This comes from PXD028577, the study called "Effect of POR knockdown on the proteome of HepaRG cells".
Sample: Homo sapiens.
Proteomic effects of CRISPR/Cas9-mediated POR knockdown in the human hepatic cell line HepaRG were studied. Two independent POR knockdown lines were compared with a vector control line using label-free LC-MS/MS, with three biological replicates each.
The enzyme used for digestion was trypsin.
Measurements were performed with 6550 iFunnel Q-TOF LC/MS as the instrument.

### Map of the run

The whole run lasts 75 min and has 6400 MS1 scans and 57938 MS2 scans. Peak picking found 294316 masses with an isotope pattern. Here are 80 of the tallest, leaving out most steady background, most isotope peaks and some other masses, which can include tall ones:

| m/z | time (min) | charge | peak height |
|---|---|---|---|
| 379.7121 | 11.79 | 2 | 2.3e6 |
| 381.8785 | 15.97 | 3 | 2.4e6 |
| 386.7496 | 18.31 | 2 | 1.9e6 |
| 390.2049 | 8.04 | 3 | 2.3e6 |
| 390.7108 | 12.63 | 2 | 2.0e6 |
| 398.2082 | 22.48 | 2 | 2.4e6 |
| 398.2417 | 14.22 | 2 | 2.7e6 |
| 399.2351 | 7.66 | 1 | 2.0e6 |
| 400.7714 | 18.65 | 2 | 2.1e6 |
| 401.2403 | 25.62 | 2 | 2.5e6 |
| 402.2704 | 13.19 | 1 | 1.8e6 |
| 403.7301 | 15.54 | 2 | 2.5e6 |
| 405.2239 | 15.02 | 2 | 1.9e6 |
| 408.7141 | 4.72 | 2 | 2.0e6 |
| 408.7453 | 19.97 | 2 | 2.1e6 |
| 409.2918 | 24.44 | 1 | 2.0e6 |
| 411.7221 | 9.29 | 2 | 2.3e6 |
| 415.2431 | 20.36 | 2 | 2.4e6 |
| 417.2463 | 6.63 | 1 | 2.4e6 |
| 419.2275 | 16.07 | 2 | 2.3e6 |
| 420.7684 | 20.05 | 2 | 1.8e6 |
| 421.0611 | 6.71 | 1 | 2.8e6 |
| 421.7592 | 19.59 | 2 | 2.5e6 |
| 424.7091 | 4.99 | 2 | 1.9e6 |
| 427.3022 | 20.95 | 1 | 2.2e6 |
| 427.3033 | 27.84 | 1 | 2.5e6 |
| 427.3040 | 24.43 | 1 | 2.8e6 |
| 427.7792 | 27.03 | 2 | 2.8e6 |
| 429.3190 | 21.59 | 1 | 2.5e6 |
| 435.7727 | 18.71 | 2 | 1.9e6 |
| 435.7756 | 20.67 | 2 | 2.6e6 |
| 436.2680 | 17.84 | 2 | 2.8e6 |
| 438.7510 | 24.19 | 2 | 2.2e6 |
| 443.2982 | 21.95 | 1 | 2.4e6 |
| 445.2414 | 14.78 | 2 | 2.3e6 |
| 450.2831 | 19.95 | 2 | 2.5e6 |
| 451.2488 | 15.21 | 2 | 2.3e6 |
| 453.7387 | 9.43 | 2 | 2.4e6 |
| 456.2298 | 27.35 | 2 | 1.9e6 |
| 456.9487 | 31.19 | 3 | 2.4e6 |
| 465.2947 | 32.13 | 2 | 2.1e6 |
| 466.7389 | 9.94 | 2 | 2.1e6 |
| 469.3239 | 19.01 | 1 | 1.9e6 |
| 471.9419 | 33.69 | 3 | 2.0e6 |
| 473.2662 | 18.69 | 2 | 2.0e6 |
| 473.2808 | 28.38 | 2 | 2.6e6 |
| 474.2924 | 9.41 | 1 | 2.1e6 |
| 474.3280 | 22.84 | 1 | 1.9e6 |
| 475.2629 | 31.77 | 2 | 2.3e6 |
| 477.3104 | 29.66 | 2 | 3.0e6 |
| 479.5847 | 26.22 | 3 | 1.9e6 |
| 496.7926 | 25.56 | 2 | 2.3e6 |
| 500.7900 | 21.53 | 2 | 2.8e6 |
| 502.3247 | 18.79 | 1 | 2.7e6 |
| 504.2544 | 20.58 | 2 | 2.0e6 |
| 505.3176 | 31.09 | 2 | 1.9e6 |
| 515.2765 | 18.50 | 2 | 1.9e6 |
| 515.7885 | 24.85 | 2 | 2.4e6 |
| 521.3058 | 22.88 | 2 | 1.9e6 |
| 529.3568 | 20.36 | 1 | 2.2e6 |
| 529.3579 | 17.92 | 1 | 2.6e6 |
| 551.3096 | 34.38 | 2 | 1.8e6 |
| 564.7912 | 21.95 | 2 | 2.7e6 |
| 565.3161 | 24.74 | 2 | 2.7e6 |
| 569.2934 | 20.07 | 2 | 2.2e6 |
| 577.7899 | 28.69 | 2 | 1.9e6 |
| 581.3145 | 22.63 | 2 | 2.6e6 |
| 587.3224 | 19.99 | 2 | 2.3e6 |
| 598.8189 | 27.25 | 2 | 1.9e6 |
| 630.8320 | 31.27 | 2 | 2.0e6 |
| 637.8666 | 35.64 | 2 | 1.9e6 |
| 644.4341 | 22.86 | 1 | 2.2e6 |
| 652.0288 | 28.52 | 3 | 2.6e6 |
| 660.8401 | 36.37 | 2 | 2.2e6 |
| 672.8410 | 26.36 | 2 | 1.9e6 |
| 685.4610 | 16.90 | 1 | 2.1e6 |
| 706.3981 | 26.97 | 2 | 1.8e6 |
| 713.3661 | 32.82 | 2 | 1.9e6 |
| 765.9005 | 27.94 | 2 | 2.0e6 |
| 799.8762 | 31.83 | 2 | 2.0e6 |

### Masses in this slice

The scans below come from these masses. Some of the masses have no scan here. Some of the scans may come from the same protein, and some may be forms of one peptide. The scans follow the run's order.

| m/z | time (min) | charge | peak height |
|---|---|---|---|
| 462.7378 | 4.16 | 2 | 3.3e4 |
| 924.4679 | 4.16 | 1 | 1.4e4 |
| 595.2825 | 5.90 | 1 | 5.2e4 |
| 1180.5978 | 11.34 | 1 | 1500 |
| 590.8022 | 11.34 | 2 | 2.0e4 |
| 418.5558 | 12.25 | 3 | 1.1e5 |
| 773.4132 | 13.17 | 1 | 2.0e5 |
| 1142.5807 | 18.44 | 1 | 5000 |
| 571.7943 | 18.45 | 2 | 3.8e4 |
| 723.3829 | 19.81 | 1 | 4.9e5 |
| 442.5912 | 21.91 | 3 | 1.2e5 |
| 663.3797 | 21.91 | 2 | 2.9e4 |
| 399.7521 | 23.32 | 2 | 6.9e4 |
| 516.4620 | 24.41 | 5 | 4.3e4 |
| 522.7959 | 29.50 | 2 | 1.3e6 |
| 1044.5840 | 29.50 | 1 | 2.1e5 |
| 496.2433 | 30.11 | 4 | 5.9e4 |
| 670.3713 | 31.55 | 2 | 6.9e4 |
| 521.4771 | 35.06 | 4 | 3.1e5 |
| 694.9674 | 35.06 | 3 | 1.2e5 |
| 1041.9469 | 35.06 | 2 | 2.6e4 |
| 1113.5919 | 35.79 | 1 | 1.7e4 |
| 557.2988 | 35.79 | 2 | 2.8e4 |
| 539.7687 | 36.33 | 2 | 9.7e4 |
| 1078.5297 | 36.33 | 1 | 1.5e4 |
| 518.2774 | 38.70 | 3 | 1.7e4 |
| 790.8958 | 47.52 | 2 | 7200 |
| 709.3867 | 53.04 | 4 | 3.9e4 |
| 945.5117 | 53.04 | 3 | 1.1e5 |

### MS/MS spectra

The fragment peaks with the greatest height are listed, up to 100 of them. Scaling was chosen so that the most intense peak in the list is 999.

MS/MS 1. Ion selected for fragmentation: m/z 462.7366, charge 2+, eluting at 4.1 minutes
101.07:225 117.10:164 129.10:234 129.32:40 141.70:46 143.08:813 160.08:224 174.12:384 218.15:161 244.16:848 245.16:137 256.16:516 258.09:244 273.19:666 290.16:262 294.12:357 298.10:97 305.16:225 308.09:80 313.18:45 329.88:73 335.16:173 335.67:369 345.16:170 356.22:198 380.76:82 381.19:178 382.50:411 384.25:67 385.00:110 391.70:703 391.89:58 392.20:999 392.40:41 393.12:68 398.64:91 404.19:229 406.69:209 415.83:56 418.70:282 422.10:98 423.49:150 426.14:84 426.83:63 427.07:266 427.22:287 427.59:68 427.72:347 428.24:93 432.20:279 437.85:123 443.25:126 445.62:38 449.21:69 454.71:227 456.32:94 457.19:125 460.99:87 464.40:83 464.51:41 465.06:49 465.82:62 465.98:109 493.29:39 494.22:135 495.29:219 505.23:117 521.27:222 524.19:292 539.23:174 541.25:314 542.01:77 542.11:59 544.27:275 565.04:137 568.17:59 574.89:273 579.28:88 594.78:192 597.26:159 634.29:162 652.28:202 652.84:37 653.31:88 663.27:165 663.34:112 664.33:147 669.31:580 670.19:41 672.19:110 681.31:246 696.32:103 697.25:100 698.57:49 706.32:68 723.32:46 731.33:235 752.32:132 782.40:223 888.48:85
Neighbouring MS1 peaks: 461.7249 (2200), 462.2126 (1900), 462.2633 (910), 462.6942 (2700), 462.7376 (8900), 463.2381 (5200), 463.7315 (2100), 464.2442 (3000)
Top candidate: AALQHC(+57.02)PK - almost certain
Protein: Alanine--glyoxylate aminotransferase (AGXT, P21549)
Explained peaks:
m/z 244.16: y2
m/z 404.19: y3
m/z 541.25: y4
m/z 669.31: y5
m/z 335.16: y5^2
m/z 782.40: y6
m/z 391.70: y6^2
m/z 427.22: y7^2
m/z 143.08: b2
m/z 256.16: b3
m/z 521.27: b5
m/z 681.31: b6
m/z 129.10: y1-H2O
m/z 652.28: y5-NH3
m/z 418.70: y7-NH3^2
m/z 653.31: a6
m/z 313.18: ALQ internal

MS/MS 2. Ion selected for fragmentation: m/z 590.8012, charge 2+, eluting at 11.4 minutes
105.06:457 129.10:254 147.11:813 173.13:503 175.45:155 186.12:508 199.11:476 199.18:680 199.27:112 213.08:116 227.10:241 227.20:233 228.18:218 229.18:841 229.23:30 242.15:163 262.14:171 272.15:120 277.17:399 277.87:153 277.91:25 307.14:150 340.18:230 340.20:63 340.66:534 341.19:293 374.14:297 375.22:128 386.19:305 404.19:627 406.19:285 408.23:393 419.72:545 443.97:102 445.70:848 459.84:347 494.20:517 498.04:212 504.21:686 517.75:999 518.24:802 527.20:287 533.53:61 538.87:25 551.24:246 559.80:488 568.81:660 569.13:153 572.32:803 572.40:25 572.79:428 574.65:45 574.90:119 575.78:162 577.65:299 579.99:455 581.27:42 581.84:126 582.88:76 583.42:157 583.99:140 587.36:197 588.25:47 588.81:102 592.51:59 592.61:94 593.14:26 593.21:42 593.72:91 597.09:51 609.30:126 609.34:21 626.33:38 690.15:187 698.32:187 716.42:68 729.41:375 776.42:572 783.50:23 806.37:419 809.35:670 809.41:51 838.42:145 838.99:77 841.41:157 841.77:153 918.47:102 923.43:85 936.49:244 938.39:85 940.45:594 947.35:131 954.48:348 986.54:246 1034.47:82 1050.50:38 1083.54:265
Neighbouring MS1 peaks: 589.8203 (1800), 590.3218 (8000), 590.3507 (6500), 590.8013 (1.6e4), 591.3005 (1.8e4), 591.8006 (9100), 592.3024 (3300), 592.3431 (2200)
Top candidate: PEINTNHLDK - highly likely
Protein: Isopentenyl-diphosphate Delta-isomerase 1 (IDI1, Q13907)
Explained peaks:
m/z 147.11: y1
m/z 262.14: y2
m/z 375.22: y3
m/z 626.33: y5
m/z 841.41: y7
m/z 954.48: y8
m/z 1083.54: y9
m/z 227.10: b2
m/z 340.18: b3
m/z 806.37: b7
m/z 1034.47: b9
m/z 517.75: b9^2
m/z 129.10: y1-H2O
m/z 609.30: y5-NH3
m/z 936.49: y8-H2O
m/z 199.11: a2

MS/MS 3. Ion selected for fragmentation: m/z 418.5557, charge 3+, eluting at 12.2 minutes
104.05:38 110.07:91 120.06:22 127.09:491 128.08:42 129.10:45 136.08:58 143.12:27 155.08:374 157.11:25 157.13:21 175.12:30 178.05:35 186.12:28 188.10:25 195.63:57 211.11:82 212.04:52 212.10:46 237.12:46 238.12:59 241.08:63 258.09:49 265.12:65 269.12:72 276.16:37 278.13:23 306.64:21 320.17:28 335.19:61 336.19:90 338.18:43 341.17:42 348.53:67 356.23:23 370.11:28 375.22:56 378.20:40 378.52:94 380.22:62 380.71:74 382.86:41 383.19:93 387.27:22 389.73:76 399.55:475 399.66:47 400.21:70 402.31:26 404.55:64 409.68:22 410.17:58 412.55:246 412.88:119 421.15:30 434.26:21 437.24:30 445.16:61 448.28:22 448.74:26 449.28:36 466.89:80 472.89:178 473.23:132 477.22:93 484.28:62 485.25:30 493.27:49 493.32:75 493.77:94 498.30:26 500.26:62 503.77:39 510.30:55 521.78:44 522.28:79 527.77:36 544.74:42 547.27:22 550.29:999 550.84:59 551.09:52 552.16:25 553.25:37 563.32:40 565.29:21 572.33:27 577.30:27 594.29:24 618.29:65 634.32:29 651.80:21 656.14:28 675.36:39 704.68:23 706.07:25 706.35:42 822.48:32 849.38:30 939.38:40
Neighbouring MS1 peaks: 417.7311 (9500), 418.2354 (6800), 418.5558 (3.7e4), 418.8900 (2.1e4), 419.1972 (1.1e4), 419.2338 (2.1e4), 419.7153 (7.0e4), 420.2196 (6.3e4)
Top candidate: unidentified

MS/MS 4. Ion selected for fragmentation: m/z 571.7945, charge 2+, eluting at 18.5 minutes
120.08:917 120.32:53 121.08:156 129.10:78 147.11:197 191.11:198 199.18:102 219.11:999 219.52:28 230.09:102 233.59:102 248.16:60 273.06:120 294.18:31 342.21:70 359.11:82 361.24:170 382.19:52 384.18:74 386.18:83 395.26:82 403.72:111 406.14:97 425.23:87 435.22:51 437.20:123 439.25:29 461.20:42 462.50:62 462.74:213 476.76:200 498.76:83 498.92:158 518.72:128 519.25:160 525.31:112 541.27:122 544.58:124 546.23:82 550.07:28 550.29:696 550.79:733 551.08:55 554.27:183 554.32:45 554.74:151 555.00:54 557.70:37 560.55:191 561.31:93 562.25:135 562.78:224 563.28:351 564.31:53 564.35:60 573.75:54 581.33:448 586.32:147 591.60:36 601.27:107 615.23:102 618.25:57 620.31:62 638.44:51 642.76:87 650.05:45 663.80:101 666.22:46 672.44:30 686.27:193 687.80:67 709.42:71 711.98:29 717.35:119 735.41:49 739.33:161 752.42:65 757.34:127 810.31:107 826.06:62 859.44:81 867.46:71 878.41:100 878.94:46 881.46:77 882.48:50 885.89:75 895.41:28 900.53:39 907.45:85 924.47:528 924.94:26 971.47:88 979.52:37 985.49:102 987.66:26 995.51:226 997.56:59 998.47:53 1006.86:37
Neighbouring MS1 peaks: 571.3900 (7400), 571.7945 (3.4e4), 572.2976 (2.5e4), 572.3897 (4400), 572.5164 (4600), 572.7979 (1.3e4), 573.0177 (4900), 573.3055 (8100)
Top candidate: FAGDK(+43.01)GYLTK - highly likely
Protein: Protein S100-A10 (S100A10, P60903)
Explained peaks:
m/z 248.16: y2
m/z 361.24: y3
m/z 581.33: y5
m/z 752.42: y6
m/z 867.46: y7
m/z 924.47: y8
m/z 462.74: y8^2
m/z 995.51: y9
m/z 219.11: b2
m/z 562.25: b5
m/z 895.41: b8
m/z 564.31: y5-NH3
m/z 735.41: y6-NH3
m/z 425.23: y7-H2O^2
m/z 907.45: y8-NH3
m/z 601.27: b6-H2O
m/z 878.41: b8-NH3
m/z 191.11: a2
m/z 562.78: precursor-H2O^2
m/z 563.28: precursor-NH3^2
m/z 120.08: F immonium

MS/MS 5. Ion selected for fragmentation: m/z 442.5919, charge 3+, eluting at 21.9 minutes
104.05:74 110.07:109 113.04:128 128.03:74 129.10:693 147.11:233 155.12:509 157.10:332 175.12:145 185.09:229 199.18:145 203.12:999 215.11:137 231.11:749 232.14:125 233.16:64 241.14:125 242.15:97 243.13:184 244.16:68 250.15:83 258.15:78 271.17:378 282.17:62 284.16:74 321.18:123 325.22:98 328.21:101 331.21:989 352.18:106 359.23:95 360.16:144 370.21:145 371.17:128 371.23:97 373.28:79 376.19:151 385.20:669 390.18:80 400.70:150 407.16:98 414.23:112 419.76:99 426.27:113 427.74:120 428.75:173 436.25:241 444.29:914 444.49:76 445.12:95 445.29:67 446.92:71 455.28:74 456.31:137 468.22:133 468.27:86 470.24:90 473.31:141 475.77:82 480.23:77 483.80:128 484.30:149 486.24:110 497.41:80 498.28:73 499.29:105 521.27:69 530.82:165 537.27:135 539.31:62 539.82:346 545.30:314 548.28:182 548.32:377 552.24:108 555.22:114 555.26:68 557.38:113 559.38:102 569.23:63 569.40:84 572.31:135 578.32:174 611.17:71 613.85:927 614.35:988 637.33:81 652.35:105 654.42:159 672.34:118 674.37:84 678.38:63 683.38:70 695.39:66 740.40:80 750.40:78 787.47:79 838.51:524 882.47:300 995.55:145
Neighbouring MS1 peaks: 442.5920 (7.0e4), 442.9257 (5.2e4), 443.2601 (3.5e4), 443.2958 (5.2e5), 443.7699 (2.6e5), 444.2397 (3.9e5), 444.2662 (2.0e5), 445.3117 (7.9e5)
Top candidate: VMEKPSPLLVGR - almost certain
Protein: Ras GTPase-activating protein-binding protein 1 (G3BP1, Q13283) (or a close relative)
Explained peaks:
m/z 175.12: y1
m/z 232.14: y2
m/z 331.21: y3
m/z 444.29: y4
m/z 557.38: y5
m/z 654.42: y6
m/z 371.23: y7^2
m/z 838.51: y8
m/z 419.76: y8^2
m/z 483.80: y9^2
m/z 548.32: y10^2
m/z 613.85: y11^2
m/z 231.11: b2
m/z 360.16: b3
m/z 672.34: b6
m/z 385.20: b7^2
m/z 882.47: b8
m/z 995.55: b9
m/z 498.28: b9^2
m/z 215.11: y2-NH3
m/z 539.82: y10-NH3^2
m/z 470.24: b4-H2O
m/z 284.16: b5-H2O^2
m/z 376.19: b7-H2O^2
m/z 539.31: b10-NH3^2
m/z 203.12: a2
m/z 129.10: VG-CO internal
m/z 157.10: VG internal
m/z 185.09: PS internal
m/z 104.05: M immonium
m/z 484.30: y9^2+i
m/z 614.35: y11^2+i

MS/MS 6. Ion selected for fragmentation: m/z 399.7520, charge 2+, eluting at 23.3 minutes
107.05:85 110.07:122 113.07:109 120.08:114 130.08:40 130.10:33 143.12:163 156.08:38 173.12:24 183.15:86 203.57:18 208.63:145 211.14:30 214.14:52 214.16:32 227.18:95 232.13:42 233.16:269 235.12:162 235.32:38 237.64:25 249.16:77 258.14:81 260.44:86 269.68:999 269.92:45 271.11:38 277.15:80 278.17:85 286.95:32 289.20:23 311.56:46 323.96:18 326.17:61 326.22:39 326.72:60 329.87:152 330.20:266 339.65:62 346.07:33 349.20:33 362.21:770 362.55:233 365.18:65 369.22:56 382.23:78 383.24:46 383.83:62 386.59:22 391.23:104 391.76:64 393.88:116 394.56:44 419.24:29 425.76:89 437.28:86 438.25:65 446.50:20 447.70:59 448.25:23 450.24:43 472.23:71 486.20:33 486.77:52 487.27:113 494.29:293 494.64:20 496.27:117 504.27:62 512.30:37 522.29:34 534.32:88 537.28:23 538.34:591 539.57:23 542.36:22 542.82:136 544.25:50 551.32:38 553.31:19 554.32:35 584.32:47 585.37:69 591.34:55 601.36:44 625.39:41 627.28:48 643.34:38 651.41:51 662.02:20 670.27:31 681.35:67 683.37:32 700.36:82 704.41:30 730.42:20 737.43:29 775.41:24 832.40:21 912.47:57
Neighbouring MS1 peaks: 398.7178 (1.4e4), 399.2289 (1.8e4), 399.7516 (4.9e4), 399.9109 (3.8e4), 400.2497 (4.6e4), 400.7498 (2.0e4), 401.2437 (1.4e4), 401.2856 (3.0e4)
Top candidate: unknown

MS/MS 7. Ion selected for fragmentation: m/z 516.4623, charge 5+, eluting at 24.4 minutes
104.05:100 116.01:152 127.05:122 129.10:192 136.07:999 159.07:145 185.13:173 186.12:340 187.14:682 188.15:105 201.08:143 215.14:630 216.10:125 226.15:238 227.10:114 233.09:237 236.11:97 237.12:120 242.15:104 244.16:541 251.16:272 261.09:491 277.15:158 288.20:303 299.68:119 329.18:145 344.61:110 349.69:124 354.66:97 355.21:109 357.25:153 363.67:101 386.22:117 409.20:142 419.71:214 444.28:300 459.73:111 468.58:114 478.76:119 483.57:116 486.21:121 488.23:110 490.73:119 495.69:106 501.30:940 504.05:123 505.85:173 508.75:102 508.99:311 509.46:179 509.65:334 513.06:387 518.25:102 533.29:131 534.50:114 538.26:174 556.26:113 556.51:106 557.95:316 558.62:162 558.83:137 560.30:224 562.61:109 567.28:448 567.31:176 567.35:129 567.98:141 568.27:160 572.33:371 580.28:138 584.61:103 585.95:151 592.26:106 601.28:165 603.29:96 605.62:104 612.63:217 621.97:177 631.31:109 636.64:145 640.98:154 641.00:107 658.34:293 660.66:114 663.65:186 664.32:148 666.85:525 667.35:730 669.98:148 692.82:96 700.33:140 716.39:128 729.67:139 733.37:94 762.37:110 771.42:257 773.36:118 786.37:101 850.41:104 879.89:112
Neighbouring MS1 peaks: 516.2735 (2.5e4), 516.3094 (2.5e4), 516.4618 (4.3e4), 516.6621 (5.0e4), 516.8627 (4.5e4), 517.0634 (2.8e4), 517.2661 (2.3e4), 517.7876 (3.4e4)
Top candidate: KGEIC(+57.02)HLLC(+57.02)KPEYAYGSAGSLPK - almost certain
Protein: Peptidyl-prolyl cis-trans isomerase FKBP5 (FKBP5, Q13451)
Explained peaks:
m/z 244.16: y2
m/z 357.25: y3
m/z 444.28: y4
m/z 501.30: y5
m/z 251.16: y5^2
m/z 572.33: y6
m/z 716.39: y8
m/z 186.12: b2
m/z 419.71: b7^2
m/z 556.26: b9^2
m/z 733.37: b12^2
m/z 850.41: b14^2
m/z 567.28: b14^3
m/z 129.10: y1-H2O
m/z 226.15: y2-H2O
m/z 242.15: y5-H2O^2
m/z 349.69: y8-H2O^2
m/z 354.66: b6-NH3^2
m/z 513.06: precursor-NH3^5
m/z 216.10: GSA internal
m/z 329.18: AGSL internal
m/z 136.07: Y immonium

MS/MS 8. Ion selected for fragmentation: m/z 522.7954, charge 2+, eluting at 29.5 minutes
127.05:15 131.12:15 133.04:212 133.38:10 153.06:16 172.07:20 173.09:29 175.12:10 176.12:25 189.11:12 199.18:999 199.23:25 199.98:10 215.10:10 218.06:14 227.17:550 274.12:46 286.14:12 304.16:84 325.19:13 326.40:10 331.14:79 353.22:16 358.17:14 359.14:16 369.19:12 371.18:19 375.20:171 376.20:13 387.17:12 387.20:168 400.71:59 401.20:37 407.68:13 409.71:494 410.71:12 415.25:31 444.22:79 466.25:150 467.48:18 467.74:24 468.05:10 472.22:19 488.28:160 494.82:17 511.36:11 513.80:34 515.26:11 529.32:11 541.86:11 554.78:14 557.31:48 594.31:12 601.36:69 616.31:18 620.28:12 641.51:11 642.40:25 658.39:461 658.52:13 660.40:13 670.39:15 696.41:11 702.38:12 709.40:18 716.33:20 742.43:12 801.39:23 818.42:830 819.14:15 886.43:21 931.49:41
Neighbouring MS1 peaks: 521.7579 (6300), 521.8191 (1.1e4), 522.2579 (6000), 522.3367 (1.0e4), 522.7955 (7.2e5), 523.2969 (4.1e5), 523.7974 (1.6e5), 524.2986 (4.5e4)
Top candidate: LLC(+57.02)GLLAER - almost certain
Protein: Macrophage migration inhibitory factor (MIF, P14174)
Explained peaks:
m/z 175.12: y1
m/z 304.16: y2
m/z 375.20: y3
m/z 488.28: y4
m/z 601.36: y5
m/z 658.39: y6
m/z 818.42: y7
m/z 409.71: y7^2
m/z 931.49: y8
m/z 466.25: y8^2
m/z 227.17: b2
m/z 387.20: b3
m/z 444.22: b4
m/z 557.31: b5
m/z 670.39: b6
m/z 358.17: y3-NH3
m/z 801.39: y7-NH3
m/z 400.71: y7-H2O^2
m/z 401.20: y7-NH3^2
m/z 199.18: a2
m/z 529.32: a5
m/z 642.40: a6
m/z 513.80: precursor-H2O^2
m/z 274.12: LC(+57.02) internal
m/z 331.14: LC(+57.02)G internal
m/z 133.04: C(cam) immonium

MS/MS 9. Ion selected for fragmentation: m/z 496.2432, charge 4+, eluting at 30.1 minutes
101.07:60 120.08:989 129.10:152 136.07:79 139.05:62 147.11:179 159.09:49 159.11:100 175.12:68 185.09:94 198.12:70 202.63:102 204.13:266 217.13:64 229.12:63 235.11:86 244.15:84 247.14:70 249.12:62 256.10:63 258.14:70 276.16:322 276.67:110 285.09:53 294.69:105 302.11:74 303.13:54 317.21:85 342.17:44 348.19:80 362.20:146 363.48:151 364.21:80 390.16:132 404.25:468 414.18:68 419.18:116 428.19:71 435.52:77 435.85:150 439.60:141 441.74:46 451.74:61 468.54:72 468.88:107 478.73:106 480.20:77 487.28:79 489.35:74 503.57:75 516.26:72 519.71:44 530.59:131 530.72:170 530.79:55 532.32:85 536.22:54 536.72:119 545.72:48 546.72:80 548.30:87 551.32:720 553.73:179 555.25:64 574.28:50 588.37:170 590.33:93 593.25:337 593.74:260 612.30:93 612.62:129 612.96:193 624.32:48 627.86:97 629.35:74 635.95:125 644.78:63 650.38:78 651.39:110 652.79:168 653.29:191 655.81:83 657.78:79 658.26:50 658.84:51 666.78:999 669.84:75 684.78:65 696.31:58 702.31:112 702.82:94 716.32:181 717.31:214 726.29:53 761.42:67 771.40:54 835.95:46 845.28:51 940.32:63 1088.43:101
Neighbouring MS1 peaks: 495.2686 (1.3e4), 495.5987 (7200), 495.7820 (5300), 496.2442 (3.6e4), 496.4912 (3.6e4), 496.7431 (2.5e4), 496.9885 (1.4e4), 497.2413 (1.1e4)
Top candidate: FDSSHDRNEPFVFSLGK - highly likely
Protein: Peptidyl-prolyl cis-trans isomerase FKBP5 (FKBP5, Q13451)
Explained peaks:
m/z 147.11: y1
m/z 204.13: y2
m/z 317.21: y3
m/z 159.11: y3^2
m/z 404.25: y4
m/z 202.63: y4^2
m/z 551.32: y5
m/z 276.16: y5^2
m/z 650.38: y6
m/z 612.30: y16^3
m/z 480.20: b8^2
m/z 1088.43: b9
m/z 363.48: b9^3
m/z 593.25: b10^2
m/z 666.78: b11^2
m/z 716.32: b12^2
m/z 612.62: b16^3
m/z 129.10: y1-H2O
m/z 414.18: b7-H2O^2
m/z 536.22: b9-NH3^2
m/z 657.78: b11-H2O^2
m/z 658.26: b11-NH3^2
m/z 235.11: a2
m/z 258.14: SLG internal
m/z 348.19: FSL internal
m/z 120.08: F immonium
m/z 612.96: b16^3+i

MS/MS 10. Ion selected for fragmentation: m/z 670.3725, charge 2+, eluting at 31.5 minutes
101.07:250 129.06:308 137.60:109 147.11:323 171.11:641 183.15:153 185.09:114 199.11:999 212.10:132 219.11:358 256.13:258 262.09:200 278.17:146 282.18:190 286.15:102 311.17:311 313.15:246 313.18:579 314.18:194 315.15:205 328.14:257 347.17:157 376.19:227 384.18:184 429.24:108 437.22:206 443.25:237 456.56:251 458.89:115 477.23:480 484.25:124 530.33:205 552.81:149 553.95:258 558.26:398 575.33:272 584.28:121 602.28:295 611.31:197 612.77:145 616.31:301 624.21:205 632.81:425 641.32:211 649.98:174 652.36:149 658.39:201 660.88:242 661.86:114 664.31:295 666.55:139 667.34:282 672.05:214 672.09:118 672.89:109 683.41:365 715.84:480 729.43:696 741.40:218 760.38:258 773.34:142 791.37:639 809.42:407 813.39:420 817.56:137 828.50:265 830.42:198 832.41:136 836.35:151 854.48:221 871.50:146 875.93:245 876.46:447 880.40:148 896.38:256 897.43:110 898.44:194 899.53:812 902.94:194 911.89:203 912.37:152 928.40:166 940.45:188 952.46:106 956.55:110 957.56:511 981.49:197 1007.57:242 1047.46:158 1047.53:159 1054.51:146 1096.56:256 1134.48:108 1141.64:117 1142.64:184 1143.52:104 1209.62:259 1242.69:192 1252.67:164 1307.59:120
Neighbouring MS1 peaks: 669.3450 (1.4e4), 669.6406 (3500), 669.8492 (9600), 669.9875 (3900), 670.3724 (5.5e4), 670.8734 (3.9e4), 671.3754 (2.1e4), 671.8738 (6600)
Top candidate: none found

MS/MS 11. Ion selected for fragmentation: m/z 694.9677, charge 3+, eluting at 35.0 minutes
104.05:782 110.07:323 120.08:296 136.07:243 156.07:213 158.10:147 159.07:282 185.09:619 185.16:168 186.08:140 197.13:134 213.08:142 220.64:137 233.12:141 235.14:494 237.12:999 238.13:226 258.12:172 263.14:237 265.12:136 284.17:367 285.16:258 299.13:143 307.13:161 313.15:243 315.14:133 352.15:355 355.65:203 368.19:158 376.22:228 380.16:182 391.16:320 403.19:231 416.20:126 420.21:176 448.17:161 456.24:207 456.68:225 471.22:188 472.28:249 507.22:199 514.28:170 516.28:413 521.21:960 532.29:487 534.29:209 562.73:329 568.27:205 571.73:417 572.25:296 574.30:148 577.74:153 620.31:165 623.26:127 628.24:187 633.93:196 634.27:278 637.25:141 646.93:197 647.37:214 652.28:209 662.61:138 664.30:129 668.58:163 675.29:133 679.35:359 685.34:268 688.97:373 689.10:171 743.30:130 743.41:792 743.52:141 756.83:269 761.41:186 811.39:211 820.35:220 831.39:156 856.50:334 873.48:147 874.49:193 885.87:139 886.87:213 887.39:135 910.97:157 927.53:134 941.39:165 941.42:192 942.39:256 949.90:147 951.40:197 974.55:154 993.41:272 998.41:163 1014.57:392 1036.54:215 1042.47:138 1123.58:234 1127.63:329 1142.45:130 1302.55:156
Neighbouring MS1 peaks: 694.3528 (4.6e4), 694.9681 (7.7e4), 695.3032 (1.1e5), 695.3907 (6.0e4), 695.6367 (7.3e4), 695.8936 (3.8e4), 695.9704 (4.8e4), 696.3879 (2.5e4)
Top candidate: PSQMEHAMETMMFTFHK - almost certain
Protein: Protein S100-A10 (S100A10, P60903)
Explained peaks:
m/z 284.17: y2
m/z 532.29: y4
m/z 679.35: y5
m/z 941.42: y7
m/z 471.22: y7^2
m/z 1042.47: y8
m/z 1302.55: y10
m/z 820.35: y13^2
m/z 885.87: y14^2
m/z 949.90: y15^2
m/z 993.41: y16^2
m/z 662.61: y16^3
m/z 185.09: b2
m/z 313.15: b3
m/z 355.65: b6^2
m/z 391.16: b7^2
m/z 456.68: b8^2
m/z 521.21: b9^2
m/z 1142.45: b10
m/z 571.73: b10^2
m/z 637.25: b11^2
m/z 514.28: y4-H2O
m/z 577.74: y9-NH3^2
m/z 941.39: y15-NH3^2
m/z 448.17: b8-NH3^2
m/z 562.73: b10-H2O^2
m/z 628.24: b11-H2O^2
m/z 285.16: a3
m/z 688.97: precursor-H2O^3
m/z 380.16: MFT internal
m/z 104.05: M immonium
m/z 110.07: H immonium
m/z 120.08: F immonium
Further peaks fit a co-eluting peptide: YVISAIPPTLGMK [z=2] - b2 263.14, b3 376.22, b5 534.29, b6 647.37, y7 743.41, y8 856.50, y11 1127.63

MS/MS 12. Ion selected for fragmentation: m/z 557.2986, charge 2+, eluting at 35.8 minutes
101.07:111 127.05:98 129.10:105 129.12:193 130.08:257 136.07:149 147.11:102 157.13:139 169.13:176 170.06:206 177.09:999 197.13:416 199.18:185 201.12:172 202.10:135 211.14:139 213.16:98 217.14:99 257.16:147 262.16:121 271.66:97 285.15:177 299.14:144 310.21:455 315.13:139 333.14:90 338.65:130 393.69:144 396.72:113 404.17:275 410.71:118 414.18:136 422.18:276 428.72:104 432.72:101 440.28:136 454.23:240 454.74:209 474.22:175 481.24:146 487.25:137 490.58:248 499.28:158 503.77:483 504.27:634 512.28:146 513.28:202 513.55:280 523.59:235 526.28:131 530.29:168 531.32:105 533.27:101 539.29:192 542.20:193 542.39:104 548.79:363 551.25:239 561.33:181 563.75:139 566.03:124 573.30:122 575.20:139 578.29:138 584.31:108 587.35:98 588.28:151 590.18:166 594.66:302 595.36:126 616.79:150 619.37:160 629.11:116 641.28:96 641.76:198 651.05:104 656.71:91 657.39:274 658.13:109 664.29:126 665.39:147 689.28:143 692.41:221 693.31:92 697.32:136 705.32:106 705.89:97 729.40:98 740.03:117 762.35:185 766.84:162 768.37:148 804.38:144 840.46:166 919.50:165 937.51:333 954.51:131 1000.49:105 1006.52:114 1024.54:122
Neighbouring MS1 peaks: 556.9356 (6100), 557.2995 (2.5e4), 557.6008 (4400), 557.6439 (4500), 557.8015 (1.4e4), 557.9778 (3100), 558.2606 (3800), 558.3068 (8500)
Top candidate: VPIPWVSGTSA - highly likely
Protein: Tripeptidyl-peptidase 1 (TPP1, O14773)
Explained peaks:
m/z 177.09: y2
m/z 422.18: y5
m/z 804.38: y8
m/z 197.13: b2
m/z 310.21: b3
m/z 692.41: b6
m/z 937.51: b9
m/z 1024.54: b10
m/z 404.17: y5-H2O
m/z 919.50: b9-H2O
m/z 1006.52: b10-H2O
m/z 169.13: a2
m/z 548.79: precursor-NH3^2
m/z 333.14: SGTS internal

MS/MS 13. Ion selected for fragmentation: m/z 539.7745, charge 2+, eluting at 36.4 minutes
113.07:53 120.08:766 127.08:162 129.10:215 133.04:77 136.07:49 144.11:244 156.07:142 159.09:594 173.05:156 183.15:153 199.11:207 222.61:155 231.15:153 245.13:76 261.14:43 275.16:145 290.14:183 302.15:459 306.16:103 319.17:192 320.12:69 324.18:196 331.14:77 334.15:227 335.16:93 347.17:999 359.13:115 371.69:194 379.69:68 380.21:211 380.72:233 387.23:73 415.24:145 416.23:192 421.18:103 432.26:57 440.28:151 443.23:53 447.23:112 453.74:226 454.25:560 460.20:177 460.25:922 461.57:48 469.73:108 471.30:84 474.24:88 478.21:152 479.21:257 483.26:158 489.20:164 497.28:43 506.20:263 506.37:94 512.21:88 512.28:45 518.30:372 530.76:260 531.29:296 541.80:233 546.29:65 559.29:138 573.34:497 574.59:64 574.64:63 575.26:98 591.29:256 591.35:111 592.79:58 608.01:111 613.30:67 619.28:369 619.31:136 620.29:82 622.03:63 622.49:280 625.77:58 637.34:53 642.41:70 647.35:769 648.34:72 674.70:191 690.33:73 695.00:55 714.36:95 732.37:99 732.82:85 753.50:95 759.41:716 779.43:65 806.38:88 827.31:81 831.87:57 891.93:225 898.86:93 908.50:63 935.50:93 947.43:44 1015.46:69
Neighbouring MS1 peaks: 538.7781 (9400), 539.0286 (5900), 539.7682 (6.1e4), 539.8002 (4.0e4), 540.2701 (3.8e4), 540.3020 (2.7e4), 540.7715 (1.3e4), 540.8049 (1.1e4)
Top candidate: GDFWLLGDR - highly likely
Protein: Acyl-coenzyme A synthetase ACSM2A, mitochondrial (ACSM2A, Q08AH3) (or a close relative)
Explained peaks:
m/z 290.14: y2
m/z 347.17: y3
m/z 460.25: y4
m/z 573.34: y5
m/z 759.41: y6
m/z 380.21: y6^2
m/z 453.74: y7^2
m/z 173.05: b2
m/z 320.12: b3
m/z 506.20: b4
m/z 619.28: b5
m/z 732.37: b6
m/z 371.69: y6-NH3^2
m/z 714.36: b6-H2O
m/z 478.21: a4
m/z 591.29: a5
m/z 530.76: precursor-H2O^2
m/z 120.08: F immonium
m/z 159.09: W immonium

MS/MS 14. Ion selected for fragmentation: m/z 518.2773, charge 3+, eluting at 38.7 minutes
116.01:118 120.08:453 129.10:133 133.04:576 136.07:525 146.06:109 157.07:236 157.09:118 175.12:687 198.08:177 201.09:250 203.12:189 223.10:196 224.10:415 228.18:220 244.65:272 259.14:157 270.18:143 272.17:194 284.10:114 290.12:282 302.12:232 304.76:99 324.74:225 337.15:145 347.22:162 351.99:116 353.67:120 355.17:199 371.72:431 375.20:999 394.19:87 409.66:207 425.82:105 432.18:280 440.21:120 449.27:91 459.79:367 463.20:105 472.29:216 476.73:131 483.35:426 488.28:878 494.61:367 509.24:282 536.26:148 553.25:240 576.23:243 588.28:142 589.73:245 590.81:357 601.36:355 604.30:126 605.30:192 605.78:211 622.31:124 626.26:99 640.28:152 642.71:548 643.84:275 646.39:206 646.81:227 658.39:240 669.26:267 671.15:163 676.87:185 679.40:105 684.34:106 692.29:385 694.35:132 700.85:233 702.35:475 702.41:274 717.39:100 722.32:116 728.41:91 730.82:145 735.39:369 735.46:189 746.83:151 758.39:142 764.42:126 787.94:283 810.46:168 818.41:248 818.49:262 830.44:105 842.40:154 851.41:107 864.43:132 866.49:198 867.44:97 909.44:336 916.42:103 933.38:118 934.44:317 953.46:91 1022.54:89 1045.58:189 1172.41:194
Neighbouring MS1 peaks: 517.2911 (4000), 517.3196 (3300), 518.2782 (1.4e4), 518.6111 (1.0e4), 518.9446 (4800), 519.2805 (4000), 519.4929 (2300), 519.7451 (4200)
Compared with scan 8, the neutral mass is about 508.23 Da heavier. Shared peaks include that scan's y1, y3, y4, y5, y6 and y7. Moved by the same mass: that scan's b2 to 735.39 (b6 here).
Top candidate: (+43.01)-SYSKLLC(+57.02)GLLAER - more likely than not
Protein: Macrophage migration inhibitory factor (MIF, P14174), if the peptide is right
Explained peaks:
m/z 175.12: y1
m/z 375.20: y3
m/z 488.28: y4
m/z 244.65: y4^2
m/z 601.36: y5
m/z 658.39: y6
m/z 818.41: y7
m/z 509.24: b4
m/z 622.31: b5
m/z 735.39: b6
m/z 476.73: b8^2
m/z 604.30: b5-H2O
m/z 605.30: b5-NH3
m/z 717.39: b6-H2O
m/z 934.44: b8-H2O
m/z 133.04: C(cam) immonium
m/z 136.07: Y immonium

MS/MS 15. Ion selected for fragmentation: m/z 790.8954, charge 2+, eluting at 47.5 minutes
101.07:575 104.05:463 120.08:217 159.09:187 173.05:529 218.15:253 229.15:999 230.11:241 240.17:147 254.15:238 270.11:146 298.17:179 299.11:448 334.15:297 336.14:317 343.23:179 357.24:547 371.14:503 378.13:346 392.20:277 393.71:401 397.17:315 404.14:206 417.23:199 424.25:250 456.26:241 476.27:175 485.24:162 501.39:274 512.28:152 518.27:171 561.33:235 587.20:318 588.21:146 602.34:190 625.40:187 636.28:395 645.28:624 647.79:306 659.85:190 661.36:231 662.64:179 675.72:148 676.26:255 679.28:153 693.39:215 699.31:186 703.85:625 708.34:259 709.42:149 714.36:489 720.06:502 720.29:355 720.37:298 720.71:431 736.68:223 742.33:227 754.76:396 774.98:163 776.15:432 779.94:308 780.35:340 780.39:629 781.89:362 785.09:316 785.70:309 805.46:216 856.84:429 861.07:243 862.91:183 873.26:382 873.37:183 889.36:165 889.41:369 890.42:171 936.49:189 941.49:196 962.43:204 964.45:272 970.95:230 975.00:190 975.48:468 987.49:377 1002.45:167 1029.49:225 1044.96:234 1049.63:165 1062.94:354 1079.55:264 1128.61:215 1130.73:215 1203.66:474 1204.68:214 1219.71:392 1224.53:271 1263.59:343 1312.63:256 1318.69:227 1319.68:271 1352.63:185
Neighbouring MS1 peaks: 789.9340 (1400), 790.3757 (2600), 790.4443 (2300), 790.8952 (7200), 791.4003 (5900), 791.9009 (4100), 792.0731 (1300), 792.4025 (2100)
Top candidate: FDDPGLMLMGFKPL - almost certain
Protein: X-ray repair cross-complementing protein 6 (XRCC6, P12956)
Explained peaks:
m/z 229.15: y2
m/z 357.24: y3
m/z 561.33: y5
m/z 805.46: y7
m/z 936.49: y8
m/z 1203.66: y11
m/z 602.34: y11^2
m/z 1318.69: y12
m/z 659.85: y12^2
m/z 378.13: b3
m/z 645.28: b6
m/z 889.41: b8
m/z 1224.53: b11
m/z 1352.63: b12
m/z 708.34: y13-H2O^2
m/z 1002.45: b9-H2O
m/z 781.89: precursor-H2O^2
m/z 104.05: M immonium
m/z 120.08: F immonium
m/z 1319.68: y12+i

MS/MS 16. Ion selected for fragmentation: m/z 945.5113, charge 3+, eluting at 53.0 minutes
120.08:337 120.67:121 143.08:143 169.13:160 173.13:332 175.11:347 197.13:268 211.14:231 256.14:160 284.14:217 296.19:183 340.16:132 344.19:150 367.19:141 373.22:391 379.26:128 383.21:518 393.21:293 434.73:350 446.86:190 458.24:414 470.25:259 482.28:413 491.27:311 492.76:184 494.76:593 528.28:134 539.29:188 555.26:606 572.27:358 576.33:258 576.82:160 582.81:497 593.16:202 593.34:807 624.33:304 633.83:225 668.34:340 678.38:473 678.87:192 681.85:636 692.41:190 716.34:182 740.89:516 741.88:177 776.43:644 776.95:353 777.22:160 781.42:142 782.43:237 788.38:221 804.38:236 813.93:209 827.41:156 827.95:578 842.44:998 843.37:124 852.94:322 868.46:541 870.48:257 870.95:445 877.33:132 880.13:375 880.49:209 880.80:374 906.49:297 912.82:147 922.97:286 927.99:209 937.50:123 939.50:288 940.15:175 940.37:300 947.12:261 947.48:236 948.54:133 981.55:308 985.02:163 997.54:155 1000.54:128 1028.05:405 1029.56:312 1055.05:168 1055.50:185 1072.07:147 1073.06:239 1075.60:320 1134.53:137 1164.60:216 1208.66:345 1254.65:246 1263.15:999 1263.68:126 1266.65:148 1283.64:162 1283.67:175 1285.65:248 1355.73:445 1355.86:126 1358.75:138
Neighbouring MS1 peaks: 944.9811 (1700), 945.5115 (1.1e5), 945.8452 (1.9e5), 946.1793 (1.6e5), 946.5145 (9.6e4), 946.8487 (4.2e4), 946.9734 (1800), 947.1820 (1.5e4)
Relative to scan 12, the neutral mass is about 1720.93 Da heavier. Shared peaks include scan 12's b2, b6 and b9.
Top candidate: VPIPWVSGTSASTPVFGGILSLINEHR - almost certain
Protein: Tripeptidyl-peptidase 1 (TPP1, O14773)
Explained peaks:
m/z 175.11: y1
m/z 555.26: y4
m/z 668.34: y5
m/z 781.42: y6
m/z 868.46: y7
m/z 434.73: y7^2
m/z 981.55: y8
m/z 491.27: y8^2
m/z 576.33: y10^2
m/z 1208.66: y11
m/z 1355.73: y12
m/z 678.38: y12^2
m/z 776.43: y14^2
m/z 870.48: y16^2
m/z 1072.07: y21^2
m/z 1263.15: y24^2
m/z 842.44: y24^3
m/z 880.13: y25^3
m/z 197.13: b2
m/z 593.34: b5
m/z 692.41: b6
m/z 937.50: b9
m/z 1283.67: b13
m/z 482.28: y8-H2O^2
m/z 1254.65: y24-NH3^2
m/z 1164.60: b12-H2O
m/z 169.13: a2
m/z 939.50: precursor-H2O^3
m/z 383.21: PWV internal
m/z 458.24: PVFGG internal
m/z 120.08: F immonium

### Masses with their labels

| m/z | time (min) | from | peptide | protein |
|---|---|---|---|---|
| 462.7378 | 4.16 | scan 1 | AALQHC(+57.02)PK | AGXT |
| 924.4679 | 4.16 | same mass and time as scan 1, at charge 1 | AALQHC(+57.02)PK | AGXT |
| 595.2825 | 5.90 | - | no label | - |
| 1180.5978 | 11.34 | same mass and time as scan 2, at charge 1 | PEINTNHLDK | IDI1 |
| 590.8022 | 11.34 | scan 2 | PEINTNHLDK | IDI1 |
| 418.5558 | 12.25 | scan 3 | no label | - |
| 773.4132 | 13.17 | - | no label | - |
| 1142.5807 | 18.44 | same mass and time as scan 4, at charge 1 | FAGDK(+43.01)GYLTK | S100A10 |
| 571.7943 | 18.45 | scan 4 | FAGDK(+43.01)GYLTK | S100A10 |
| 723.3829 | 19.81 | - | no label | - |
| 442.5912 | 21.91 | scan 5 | VMEKPSPLLVGR | G3BP1 (or a close relative) |
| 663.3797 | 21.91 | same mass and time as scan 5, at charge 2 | VMEKPSPLLVGR | G3BP1 (or a close relative) |
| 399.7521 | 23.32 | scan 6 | no label | - |
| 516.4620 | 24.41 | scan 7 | KGEIC(+57.02)HLLC(+57.02)KPEYAYGSAGSLPK | FKBP5 |
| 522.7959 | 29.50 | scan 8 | LLC(+57.02)GLLAER | MIF |
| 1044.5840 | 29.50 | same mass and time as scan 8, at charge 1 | LLC(+57.02)GLLAER | MIF |
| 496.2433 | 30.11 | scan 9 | FDSSHDRNEPFVFSLGK | FKBP5 |
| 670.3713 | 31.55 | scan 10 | no label | - |
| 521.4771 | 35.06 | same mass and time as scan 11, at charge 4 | PSQMEHAMETMMFTFHK | S100A10 |
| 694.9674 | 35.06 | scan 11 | PSQMEHAMETMMFTFHK | S100A10 |
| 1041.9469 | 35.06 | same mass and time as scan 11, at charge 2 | PSQMEHAMETMMFTFHK | S100A10 |
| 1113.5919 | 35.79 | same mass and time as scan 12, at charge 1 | VPIPWVSGTSA | TPP1 |
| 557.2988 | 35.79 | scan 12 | VPIPWVSGTSA | TPP1 |
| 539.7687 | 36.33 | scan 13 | GDFWLLGDR | ACSM2A (or a close relative) |
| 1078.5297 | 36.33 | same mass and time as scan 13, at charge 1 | GDFWLLGDR | ACSM2A (or a close relative) |
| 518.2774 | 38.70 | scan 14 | (+43.01)-SYSKLLC(+57.02)GLLAER (uncertain) | MIF, if the peptide is right |
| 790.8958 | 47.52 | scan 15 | FDDPGLMLMGFKPL | XRCC6 |
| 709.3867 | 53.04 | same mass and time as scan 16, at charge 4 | VPIPWVSGTSASTPVFGGILSLINEHR | TPP1 |
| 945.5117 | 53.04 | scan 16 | VPIPWVSGTSASTPVFGGILSLINEHR | TPP1 |

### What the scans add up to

- Scans 4 and 11: 2 peptides of Protein S100-A10 (S100A10, P60903). These scans cover residues 2-28 of its 97 residues.
- Scans 7 and 9: 2 peptides of Peptidyl-prolyl cis-trans isomerase FKBP5 (FKBP5, Q13451). These scans cover residues 67-83 and 99-121 of its 457 residues.
- Scans 12 and 16: 2 peptides of Tripeptidyl-peptidase 1 (TPP1, O14773). These scans cover residues 466-492 of its 563 residues.